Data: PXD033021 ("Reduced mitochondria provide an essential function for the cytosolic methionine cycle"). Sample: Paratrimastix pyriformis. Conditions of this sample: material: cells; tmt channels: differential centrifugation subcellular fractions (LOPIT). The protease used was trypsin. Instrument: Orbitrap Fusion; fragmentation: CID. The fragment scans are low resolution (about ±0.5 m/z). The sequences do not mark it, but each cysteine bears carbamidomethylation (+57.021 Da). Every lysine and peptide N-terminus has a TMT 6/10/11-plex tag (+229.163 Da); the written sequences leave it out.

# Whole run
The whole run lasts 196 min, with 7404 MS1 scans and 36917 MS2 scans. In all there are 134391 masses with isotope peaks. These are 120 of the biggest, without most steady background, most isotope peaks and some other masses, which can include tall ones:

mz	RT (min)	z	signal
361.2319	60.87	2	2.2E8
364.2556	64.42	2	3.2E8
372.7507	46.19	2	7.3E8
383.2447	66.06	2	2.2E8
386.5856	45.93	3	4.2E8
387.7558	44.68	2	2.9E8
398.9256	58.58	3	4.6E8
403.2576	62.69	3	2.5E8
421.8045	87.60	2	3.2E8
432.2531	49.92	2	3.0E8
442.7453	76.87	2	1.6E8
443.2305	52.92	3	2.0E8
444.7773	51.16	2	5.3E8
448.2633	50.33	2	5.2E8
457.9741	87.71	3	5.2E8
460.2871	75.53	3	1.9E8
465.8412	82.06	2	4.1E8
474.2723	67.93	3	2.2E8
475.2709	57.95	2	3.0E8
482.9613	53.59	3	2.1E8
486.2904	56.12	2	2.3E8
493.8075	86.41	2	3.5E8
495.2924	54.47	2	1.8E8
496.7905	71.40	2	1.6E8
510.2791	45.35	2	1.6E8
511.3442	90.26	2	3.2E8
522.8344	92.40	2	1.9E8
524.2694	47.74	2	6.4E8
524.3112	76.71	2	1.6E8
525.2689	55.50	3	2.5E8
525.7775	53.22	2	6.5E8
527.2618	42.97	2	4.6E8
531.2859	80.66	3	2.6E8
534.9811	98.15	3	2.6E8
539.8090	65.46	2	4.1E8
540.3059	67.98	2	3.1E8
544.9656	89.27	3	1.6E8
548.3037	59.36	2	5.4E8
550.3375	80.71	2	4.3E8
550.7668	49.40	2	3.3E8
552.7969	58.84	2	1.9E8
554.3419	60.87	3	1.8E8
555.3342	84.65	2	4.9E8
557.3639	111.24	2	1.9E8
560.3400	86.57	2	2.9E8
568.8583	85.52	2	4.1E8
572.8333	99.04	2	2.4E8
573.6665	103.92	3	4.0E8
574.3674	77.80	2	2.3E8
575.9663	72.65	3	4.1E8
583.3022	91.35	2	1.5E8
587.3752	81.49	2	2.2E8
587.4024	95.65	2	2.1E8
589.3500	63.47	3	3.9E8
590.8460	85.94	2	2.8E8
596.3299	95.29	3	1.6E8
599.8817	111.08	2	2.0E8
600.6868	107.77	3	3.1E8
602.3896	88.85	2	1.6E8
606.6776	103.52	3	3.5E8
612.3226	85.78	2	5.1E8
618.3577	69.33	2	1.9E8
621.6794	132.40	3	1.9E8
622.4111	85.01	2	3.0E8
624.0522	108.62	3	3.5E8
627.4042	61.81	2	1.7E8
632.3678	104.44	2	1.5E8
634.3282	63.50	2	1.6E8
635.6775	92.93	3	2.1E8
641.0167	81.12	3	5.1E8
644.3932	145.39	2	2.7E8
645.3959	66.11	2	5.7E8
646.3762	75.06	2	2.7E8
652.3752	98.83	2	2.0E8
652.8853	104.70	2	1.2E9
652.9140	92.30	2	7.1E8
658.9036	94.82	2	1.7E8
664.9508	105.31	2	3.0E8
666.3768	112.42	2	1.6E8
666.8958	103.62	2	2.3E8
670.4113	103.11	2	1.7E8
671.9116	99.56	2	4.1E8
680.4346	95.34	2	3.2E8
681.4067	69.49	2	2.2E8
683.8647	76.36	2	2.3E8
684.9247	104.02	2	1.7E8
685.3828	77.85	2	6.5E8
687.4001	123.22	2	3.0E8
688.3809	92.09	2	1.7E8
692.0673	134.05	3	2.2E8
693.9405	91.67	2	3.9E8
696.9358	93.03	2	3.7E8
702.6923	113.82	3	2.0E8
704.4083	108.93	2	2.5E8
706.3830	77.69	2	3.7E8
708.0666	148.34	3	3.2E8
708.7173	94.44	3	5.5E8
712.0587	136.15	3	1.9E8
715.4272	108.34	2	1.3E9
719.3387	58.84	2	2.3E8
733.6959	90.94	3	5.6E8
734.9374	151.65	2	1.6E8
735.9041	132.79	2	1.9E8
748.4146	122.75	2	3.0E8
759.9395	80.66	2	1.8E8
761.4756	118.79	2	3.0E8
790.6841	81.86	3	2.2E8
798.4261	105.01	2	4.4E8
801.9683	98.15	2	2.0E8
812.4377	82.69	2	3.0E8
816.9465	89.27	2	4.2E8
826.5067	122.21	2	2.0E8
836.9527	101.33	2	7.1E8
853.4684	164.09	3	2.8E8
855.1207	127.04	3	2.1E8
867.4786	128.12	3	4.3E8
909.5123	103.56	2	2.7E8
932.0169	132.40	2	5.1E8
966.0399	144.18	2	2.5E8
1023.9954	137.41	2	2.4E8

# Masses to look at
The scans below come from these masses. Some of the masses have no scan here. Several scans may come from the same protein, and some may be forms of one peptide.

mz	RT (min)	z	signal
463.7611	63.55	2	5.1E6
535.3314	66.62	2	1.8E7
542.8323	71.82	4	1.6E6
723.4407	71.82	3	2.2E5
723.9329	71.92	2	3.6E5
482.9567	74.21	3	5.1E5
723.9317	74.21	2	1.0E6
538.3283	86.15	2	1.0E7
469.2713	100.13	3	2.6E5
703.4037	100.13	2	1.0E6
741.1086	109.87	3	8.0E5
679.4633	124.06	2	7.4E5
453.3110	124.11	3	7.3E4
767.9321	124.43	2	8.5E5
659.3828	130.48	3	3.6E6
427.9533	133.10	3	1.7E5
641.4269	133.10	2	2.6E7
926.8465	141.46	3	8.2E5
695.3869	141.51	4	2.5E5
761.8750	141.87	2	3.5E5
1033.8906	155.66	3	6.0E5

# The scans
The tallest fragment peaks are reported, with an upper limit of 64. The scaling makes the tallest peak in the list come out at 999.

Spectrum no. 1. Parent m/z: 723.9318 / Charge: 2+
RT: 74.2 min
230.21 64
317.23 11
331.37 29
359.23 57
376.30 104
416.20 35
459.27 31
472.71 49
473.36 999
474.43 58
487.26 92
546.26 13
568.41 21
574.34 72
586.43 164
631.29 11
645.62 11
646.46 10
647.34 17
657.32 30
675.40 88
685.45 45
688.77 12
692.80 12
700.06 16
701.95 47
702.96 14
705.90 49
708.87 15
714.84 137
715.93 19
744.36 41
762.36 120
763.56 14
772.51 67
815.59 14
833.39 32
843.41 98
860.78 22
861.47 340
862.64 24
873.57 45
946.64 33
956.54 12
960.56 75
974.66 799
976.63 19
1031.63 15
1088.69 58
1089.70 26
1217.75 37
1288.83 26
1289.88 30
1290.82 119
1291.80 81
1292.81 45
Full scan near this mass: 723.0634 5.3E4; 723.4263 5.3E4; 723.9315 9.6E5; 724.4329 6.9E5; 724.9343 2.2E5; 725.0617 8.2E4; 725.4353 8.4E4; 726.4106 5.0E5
Top hit: EGASTSVIPK
Match confidence: secure, 99%
Peak assignments:
473.36  y2
974.66  b8
861.47  b7
586.43  y3
714.84  parent-H2O^2+
762.36  b6
376.30  y1
843.41  b7-H2O
487.26  b3
675.40  b5
960.56  y7
574.34  b4
772.51  y5
474.43  y2 iso1
1088.69  y9
873.57  y6
685.45  y4
744.36  b6-H2O
416.20  b2
946.64  a8
833.39  a7
459.27  a3
657.32  b5-H2O
331.37  a1
1089.70  y9 iso1
862.64  b7 iso1
568.41  y3-H2O
763.56  b6 iso1
956.54  b8-H2O

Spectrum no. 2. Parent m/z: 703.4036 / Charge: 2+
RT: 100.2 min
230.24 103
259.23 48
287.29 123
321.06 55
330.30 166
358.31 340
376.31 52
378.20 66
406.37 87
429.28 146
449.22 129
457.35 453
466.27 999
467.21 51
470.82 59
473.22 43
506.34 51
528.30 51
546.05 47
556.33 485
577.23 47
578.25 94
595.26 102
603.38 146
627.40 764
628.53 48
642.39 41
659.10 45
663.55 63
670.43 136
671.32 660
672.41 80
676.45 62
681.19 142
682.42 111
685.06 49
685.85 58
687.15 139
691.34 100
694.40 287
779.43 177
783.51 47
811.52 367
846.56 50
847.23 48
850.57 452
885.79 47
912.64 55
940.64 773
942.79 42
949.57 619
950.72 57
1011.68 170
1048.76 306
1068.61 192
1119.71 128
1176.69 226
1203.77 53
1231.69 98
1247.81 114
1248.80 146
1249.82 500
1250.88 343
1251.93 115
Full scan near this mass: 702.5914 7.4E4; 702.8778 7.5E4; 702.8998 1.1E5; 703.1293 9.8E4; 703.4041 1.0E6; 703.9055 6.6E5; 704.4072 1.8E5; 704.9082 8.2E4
Top hit: GAVVAAIEAGYR
Match confidence: secure, 99%
Peak assignments:
466.27  y4
940.64  b8
627.40  b5
949.57  y9
556.33  b4
457.35  b3
850.57  y8
811.52  b7
358.31  b2
1048.76  y10
694.40  parent-H2O^2+
1068.61  b10
779.43  y7
1011.68  b9
330.30  a2
429.28  a3
449.22  y4-NH3
1119.71  y11
287.29  b1
595.26  y5
691.34  y6-NH3
1231.69  b11
578.25  y5-NH3
378.20  y3-NH3
950.72  y9 iso1
912.64  a8
1203.77  a11
467.21  y4 iso1
628.53  b5 iso1
259.23  a1
783.51  a7
577.23  y5-H2O

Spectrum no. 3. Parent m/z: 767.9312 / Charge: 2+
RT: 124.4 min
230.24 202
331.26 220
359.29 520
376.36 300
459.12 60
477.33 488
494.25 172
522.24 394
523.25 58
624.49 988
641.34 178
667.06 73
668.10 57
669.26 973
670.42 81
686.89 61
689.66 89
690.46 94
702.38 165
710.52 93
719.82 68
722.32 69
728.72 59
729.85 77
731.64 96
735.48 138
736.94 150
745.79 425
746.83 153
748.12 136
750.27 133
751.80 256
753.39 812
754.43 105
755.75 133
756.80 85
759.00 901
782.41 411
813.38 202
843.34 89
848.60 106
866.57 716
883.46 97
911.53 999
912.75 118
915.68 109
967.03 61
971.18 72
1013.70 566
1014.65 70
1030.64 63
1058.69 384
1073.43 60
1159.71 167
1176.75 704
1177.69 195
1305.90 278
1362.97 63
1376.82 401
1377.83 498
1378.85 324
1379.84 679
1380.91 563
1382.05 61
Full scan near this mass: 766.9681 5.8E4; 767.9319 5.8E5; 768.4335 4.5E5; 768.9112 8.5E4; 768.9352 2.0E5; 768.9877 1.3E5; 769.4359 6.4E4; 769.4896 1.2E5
Top hit: EYFLEFTK
Match confidence: secure, 99%
Peak assignments:
911.53  b5
624.49  y3
669.26  b3
759.00  parent-H2O^2+
753.39  y4
866.57  y5
1176.75  y7
1013.70  y6
359.29  b1
477.33  y2
782.41  b4
522.24  b2
1058.69  b6
376.36  y1
331.26  a1
1177.69  y7 iso1
641.34  a3
494.25  a2
1159.71  b7 or y7-NH3
735.48  y4-H2O
848.60  y5-H2O
754.43  y4 iso1
670.42  b3 iso1
1014.65  y6 iso1
1030.64  a6
523.25  b2 iso1

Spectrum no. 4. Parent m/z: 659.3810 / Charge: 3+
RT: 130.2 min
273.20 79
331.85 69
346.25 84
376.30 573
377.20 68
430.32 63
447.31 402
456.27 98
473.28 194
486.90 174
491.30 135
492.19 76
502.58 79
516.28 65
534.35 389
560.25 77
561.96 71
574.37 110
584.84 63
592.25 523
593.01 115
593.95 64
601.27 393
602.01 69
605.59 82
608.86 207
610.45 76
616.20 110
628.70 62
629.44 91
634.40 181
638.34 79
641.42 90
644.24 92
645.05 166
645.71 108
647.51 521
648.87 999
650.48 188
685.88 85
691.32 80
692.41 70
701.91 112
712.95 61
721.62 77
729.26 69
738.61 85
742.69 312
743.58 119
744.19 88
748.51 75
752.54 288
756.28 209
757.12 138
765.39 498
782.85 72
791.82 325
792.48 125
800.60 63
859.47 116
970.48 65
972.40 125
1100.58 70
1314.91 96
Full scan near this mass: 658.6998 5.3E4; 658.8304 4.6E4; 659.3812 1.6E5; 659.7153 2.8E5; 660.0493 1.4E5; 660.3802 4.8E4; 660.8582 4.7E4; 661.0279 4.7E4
Top hit: IQDCLIQTLQSAK
Match confidence: secure, 99%
Peak assignments:
648.87  b9-H2O^2+
376.30  y1
592.25  b8-H2O^2+
765.39  b11^2+
447.31  y2
601.27  b8^2+
534.35  y3
791.82  b12-H2O^2+
486.90  b6^2+
972.40  b6
859.47  b5
616.20  y9^2+
1100.58  b7
331.85  y4^2+
729.26  b4-NH3
377.20  y1 iso1
516.28  y3-H2O
712.95  b10-H2O^2+

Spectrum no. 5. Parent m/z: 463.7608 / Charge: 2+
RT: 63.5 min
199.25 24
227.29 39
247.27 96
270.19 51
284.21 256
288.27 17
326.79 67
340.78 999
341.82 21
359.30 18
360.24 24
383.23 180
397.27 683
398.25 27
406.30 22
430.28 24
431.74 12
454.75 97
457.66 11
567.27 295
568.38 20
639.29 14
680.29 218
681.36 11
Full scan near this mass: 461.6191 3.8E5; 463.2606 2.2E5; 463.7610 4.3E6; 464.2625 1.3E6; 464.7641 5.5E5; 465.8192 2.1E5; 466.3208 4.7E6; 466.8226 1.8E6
Top hit: unidentified

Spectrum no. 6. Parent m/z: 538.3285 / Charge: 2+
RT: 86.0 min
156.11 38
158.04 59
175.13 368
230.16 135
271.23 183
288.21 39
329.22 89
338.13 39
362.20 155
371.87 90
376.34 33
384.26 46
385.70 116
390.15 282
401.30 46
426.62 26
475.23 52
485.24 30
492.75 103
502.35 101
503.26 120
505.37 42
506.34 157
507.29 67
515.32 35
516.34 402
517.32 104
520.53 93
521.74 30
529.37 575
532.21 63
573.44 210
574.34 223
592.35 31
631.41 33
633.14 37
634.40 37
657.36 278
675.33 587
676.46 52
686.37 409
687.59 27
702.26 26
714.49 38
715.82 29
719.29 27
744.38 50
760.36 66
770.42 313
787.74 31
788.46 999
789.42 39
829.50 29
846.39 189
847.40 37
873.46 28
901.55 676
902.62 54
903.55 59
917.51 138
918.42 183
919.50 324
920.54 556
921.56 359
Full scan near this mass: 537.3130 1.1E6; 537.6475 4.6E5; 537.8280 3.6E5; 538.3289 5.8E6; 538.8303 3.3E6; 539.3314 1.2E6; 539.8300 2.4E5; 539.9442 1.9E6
Top hit: CLATIIR
Match confidence: secure, 99%
Peak assignments:
788.46  b5
901.55  b6
675.33  b4
529.37  parent-H2O^2+
686.37  y6
175.13  y1
770.42  b5-H2O
390.15  b1
657.36  b4-H2O
574.34  b3
573.44  y5
271.23  y2-NH3
362.20  a1
503.26  b2
502.35  y4
158.04  y1-NH3
902.62  b6 iso1
475.23  a2
676.46  b4 iso1
384.26  y3-NH3
401.30  y3
789.42  b5 iso1
288.21  y2

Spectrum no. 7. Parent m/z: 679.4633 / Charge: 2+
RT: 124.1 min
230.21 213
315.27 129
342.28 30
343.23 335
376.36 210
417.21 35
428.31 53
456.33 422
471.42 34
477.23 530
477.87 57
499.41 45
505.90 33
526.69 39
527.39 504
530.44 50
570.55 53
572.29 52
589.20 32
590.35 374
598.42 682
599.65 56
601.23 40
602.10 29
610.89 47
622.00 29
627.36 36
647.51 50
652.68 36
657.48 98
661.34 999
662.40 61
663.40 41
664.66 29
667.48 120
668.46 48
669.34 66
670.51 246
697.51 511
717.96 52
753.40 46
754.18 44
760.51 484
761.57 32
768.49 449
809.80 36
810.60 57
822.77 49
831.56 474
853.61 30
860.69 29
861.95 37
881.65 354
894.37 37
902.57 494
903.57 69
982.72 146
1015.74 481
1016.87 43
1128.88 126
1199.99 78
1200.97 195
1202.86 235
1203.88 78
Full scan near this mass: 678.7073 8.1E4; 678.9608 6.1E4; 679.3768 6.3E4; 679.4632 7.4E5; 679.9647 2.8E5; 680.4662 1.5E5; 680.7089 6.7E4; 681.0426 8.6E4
Top hit: IVNIVLTK
Match confidence: probable, 90%
Peak assignments:
477.23  y2
1015.74  y7
768.49  b5
590.35  y3
881.65  b6
343.23  b1
670.51  parent-H2O^2+
376.36  y1
982.72  b7
315.27  a1
669.34  b4
1016.87  y7 iso1
853.61  a6

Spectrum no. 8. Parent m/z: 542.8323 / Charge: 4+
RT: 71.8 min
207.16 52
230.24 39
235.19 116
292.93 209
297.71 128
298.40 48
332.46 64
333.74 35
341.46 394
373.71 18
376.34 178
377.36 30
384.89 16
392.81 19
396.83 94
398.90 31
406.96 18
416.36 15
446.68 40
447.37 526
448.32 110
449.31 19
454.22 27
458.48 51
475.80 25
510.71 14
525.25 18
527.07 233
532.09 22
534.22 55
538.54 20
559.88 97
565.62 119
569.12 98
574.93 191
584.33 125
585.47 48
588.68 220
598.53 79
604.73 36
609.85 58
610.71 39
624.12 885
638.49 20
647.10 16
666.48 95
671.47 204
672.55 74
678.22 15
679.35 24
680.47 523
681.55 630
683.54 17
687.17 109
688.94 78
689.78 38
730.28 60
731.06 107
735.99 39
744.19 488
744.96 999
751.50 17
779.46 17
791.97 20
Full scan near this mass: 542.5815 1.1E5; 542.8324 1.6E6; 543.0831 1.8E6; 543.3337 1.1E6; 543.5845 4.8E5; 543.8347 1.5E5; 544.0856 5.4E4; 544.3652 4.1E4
Top hit: TVRPLPGPAGALQPHAK
Match confidence: secure, 99%
Peak assignments:
624.12  b11^2+
681.55  y4
447.37  y2
680.47  b12^2+
341.46  y4^2+
588.68  b10^2+
292.93  y3^2+
671.47  b12-H2O^2+
376.34  y1
584.33  y3
448.32  y2 iso1
687.17  y12^2+
559.88  b9^2+
666.48  b4-NH3
609.85  y10^2+
585.47  y3 iso1
398.90  b5^2+
377.36  y1 iso1

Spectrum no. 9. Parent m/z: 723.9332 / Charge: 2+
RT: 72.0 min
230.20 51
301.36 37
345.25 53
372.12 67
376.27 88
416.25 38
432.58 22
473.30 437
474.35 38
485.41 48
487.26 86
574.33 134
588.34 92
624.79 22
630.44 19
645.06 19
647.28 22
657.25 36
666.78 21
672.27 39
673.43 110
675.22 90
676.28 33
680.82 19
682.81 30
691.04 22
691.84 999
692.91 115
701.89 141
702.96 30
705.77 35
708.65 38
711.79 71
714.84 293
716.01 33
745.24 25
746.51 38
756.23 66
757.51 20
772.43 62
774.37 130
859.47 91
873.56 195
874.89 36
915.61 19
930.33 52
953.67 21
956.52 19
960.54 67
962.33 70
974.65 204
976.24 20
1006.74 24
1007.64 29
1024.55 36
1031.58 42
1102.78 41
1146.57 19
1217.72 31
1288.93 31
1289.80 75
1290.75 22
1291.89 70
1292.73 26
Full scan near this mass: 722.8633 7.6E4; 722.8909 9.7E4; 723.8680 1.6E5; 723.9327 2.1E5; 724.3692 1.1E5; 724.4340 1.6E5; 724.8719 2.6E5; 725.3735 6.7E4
The same precursor as scan 1, but 2 min earlier. Shared peaks include that scan's b4, b5, b8, y1, y2, y5, y6 and y7.
Top hit: EGASTSVIPK
Match confidence: uncertain, 55%
Runners-up: EGASTVSIPK - uncertain, 45%
Peak assignments, taking the likeliest candidate:
473.30  y2
714.84  parent-H2O^2+
974.65  b8
873.56  y6
574.33  b4
675.22  b5
376.27  y1
487.26  b3
960.54  y7
772.43  y5
1031.58  y8
416.25  b2
474.35  y2 iso1
657.25  b5-H2O
676.28  b5 iso1
956.52  b8-H2O

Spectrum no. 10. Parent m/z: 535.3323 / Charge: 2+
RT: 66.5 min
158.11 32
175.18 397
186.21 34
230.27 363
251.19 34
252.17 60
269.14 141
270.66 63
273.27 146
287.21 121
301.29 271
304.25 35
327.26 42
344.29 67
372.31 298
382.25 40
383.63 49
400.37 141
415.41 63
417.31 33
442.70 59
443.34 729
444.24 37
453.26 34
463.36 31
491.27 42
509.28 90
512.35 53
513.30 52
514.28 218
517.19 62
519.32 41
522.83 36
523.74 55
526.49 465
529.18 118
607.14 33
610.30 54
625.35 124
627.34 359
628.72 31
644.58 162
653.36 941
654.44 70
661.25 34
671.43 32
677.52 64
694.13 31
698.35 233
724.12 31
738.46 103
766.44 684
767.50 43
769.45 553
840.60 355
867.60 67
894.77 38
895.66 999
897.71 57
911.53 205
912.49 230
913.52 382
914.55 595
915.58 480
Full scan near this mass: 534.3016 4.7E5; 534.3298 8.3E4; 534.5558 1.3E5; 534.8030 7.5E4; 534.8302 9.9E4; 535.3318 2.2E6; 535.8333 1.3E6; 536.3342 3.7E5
Top hit: AAAPLIER
Match confidence: secure, 99%
Peak assignments:
895.66  b7
653.36  b5
443.34  b3
766.44  b6
769.45  y7
526.49  parent-H2O^2+
175.18  y1
627.34  y5
372.31  b2
301.29  b1
698.35  y6
273.27  a1
400.37  y3-NH3
287.21  y2-NH3
738.46  a6
654.44  b5 iso1
344.29  a2
867.60  a7
415.41  a3
610.30  y5-NH3
767.50  b6 iso1
444.24  b3 iso1
304.25  y2
417.31  y3
158.11  y1-NH3

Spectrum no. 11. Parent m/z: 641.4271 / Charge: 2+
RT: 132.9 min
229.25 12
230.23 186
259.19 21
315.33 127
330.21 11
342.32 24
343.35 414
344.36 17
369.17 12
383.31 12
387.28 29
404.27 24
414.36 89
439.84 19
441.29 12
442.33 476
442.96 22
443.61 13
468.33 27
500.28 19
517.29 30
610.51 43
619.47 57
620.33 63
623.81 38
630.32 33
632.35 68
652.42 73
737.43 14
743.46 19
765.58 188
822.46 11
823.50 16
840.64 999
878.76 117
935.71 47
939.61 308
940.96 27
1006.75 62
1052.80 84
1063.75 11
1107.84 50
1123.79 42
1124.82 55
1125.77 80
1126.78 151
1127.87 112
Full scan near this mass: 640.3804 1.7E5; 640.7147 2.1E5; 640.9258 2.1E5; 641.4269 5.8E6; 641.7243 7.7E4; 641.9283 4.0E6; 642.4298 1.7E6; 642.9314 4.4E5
Top hit: LVPLLIGATR
Match confidence: secure, 99%
Peak assignments:
840.64  y8
442.33  b2
343.35  b1
939.61  y9
765.58  b5
315.33  a1
878.76  b6
414.36  a2
652.42  b4
1006.75  b8
1107.84  b9
935.71  b7
630.32  y6
517.29  y5
387.28  y4-NH3
404.27  y4

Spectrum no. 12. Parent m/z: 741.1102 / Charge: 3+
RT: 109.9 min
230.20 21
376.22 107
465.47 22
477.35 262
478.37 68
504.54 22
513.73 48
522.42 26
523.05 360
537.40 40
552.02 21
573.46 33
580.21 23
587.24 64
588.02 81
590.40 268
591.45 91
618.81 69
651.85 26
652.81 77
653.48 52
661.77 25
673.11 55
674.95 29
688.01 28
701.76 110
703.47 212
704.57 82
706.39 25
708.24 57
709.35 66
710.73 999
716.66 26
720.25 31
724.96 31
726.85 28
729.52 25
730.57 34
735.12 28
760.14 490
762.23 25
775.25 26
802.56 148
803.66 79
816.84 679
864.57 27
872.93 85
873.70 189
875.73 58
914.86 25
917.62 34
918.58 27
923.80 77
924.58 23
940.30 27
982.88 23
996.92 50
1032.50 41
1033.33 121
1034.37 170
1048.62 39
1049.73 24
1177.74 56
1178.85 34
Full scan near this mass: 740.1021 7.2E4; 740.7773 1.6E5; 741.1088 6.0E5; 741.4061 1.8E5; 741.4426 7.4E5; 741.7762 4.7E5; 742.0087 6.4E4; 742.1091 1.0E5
Top hit: IKQTDEMDVLLTK
Match confidence: secure, 99%
Peak assignments:
710.73  b8^2+
816.84  b10^2+
760.14  b9^2+
523.05  b5^2+
590.40  y3
477.35  y2
703.47  y4
802.56  y5
701.76  b8-H2O^2+ or b8-NH3^2+
376.22  y1
591.45  y3 iso1
872.93  b11^2+
704.57  y4 iso1
803.66  y5 iso1
652.81  b7^2+
478.37  y2 iso1
1177.74  y8
1048.62  y7
1178.85  y8 iso1
917.62  y6
1049.73  y7 iso1

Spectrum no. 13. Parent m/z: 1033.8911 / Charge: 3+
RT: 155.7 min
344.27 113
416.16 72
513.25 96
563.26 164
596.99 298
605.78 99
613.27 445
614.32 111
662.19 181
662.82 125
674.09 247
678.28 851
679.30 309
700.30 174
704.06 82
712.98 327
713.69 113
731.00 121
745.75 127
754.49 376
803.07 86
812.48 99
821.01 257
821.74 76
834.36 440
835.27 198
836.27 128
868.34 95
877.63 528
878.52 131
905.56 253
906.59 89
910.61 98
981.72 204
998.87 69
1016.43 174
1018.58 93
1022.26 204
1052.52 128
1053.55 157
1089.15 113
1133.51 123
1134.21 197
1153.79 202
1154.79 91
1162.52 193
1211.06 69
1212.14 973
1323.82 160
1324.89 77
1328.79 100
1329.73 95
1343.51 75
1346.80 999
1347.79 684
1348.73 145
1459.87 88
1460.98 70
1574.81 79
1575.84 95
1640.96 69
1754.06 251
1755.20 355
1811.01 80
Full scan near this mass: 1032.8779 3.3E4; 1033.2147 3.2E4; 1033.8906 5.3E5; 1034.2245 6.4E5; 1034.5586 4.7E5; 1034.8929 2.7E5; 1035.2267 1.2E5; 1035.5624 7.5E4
Top hit: NPTASPLAATGLTTDLPSGSLAGVDFGALR
Match confidence: secure, 99%
Peak assignments:
1346.80  y14
1212.14  b24^2+
678.28  y6
1347.79  y14 iso1
877.63  b16^2+
613.27  b4
834.36  y8
712.98  b13^2+
679.30  y6 iso1
821.01  b15^2+
905.56  y9
1754.06  b16
674.09  y14^2+
981.72  b8
835.27  y8 iso1
1162.52  y12
700.30  b5
563.26  y5
1323.82  b12
1052.52  b9
1133.51  b22^2+
344.27  b1
1089.15  b21-H2O^2+
614.32  b4 iso1
1328.79  y14-H2O
910.61  b7
1575.84  y16 iso1
1329.73  y14-H2O iso1
1018.58  y10
906.59  y9 iso1
1459.87  y15
1574.81  y16
1324.89  b12 iso1
416.16  y4
1460.98  y15 iso1
1640.96  b15

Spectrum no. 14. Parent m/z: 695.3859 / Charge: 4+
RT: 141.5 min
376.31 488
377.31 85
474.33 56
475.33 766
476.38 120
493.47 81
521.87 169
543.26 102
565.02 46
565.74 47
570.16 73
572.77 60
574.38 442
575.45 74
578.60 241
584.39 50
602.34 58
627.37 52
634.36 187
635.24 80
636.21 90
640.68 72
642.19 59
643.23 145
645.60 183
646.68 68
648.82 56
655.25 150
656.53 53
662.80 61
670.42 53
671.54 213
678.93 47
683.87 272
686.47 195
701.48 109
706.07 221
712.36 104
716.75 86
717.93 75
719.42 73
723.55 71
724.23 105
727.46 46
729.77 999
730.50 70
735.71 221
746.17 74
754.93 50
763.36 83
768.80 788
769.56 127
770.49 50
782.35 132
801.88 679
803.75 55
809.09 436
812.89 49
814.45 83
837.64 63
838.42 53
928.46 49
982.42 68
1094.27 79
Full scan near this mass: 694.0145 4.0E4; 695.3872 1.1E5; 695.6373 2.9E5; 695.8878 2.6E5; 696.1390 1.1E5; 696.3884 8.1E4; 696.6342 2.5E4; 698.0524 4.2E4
Top hit: SIATVLNGGLDAQFGQCATAVVK
Match confidence: secure, 99%
Peak assignments:
475.33  y2
376.31  y1
574.38  y3
809.09  b14^2+
735.71  b13^2+
671.54  b12^2+
645.60  y4
521.87  b9^2+
476.38  y2 iso1
701.48  b5
636.21  b11^2+
377.31  y1 iso1
814.45  b6
493.47  b8^2+
575.45  y3 iso1
719.42  y11^2+
646.68  y4 iso1
837.64  b15^2+
602.34  b4
584.39  b4-H2O
754.93  y12^2+

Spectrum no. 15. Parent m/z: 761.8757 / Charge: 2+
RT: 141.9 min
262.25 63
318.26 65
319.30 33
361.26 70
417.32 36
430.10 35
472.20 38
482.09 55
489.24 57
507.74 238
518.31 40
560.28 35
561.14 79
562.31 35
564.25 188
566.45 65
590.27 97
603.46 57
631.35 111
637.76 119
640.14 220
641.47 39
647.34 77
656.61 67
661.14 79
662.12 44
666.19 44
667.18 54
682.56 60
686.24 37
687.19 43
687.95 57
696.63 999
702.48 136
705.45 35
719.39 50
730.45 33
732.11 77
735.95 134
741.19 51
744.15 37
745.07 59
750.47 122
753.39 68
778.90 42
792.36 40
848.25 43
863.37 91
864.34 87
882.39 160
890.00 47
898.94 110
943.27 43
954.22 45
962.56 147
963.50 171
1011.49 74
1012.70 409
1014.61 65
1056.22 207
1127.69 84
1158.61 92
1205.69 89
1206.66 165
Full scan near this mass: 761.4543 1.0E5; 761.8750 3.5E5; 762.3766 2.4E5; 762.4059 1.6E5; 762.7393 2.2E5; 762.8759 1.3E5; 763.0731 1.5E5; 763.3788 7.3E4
Top hit: none found

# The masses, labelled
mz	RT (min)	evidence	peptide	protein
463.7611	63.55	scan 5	unlabelled	-
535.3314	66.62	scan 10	AAAPLIER	Cullin-associated NEDD8-dissociated protein 1 (A0ABQ8UUC3)
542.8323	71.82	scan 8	TVRPLPGPAGALQPHAK	Cullin-associated NEDD8-dissociated protein 1 (A0ABQ8UUC3)
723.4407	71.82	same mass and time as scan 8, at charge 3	TVRPLPGPAGALQPHAK	Cullin-associated NEDD8-dissociated protein 1 (A0ABQ8UUC3)
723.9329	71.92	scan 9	EGASTSVIPK (uncertain)	Aldose reductase B (A0ABQ8UNY3), if the peptide is right
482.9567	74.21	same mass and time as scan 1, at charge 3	EGASTSVIPK	Aldose reductase B (A0ABQ8UNY3)
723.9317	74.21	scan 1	EGASTSVIPK	Aldose reductase B (A0ABQ8UNY3)
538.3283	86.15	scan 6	CLATIIR	Cullin-associated NEDD8-dissociated protein 1 (A0ABQ8UUC3)
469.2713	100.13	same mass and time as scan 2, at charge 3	GAVVAAIEAGYR	Aldose reductase B (A0ABQ8UNY3)
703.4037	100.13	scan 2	GAVVAAIEAGYR	Aldose reductase B (A0ABQ8UNY3)
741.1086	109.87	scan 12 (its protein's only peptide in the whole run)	IKQTDEMDVLLTK	Actin-related protein 2/3 complex subunit 4 (A0ABQ8UVG5) (rests on one peptide)
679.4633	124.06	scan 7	IVNIVLTK	Cullin-associated NEDD8-dissociated protein 1 (A0ABQ8UUC3)
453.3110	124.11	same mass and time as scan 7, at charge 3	IVNIVLTK	Cullin-associated NEDD8-dissociated protein 1 (A0ABQ8UUC3)
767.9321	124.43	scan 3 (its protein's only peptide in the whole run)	EYFLEFTK	COMM domain-containing protein (A0ABQ8UKL4) (rests on one peptide)
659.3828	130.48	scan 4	IQDCLIQTLQSAK	Cullin-associated NEDD8-dissociated protein 1 (A0ABQ8UUC3)
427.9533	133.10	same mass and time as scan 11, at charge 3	LVPLLIGATR	Cullin-associated NEDD8-dissociated protein 1 (A0ABQ8UUC3)
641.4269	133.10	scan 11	LVPLLIGATR	Cullin-associated NEDD8-dissociated protein 1 (A0ABQ8UUC3)
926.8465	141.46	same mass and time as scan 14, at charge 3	SIATVLNGGLDAQFGQCATAVVK	Cullin-associated NEDD8-dissociated protein 1 (A0ABQ8UUC3)
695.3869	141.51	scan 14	SIATVLNGGLDAQFGQCATAVVK	Cullin-associated NEDD8-dissociated protein 1 (A0ABQ8UUC3)
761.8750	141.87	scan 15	unlabelled	-
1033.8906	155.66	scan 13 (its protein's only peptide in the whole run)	NPTASPLAATGLTTDLPSGSLAGVDFGALR	Uncharacterized protein (A0ABQ8ULN0) (rests on one peptide)

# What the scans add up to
- Scans 1 and 2: 2 peptides of Aldose reductase B (PAPYR_4129, A0ABQ8UNY3). These scans cover residues 34-45 and 259-268 of its 315 residues. Scan 9 may belong here too.
- Scans 4, 6, 7, 8, 10, 11 and 14: 7 peptides of Cullin-associated NEDD8-dissociated protein 1 (PAPYR_1660, A0ABQ8UUC3). These scans cover residues 53-60, 173-185, 253-262, 354-360, 373-380, 451-473 and 540-556 of its 1309 residues.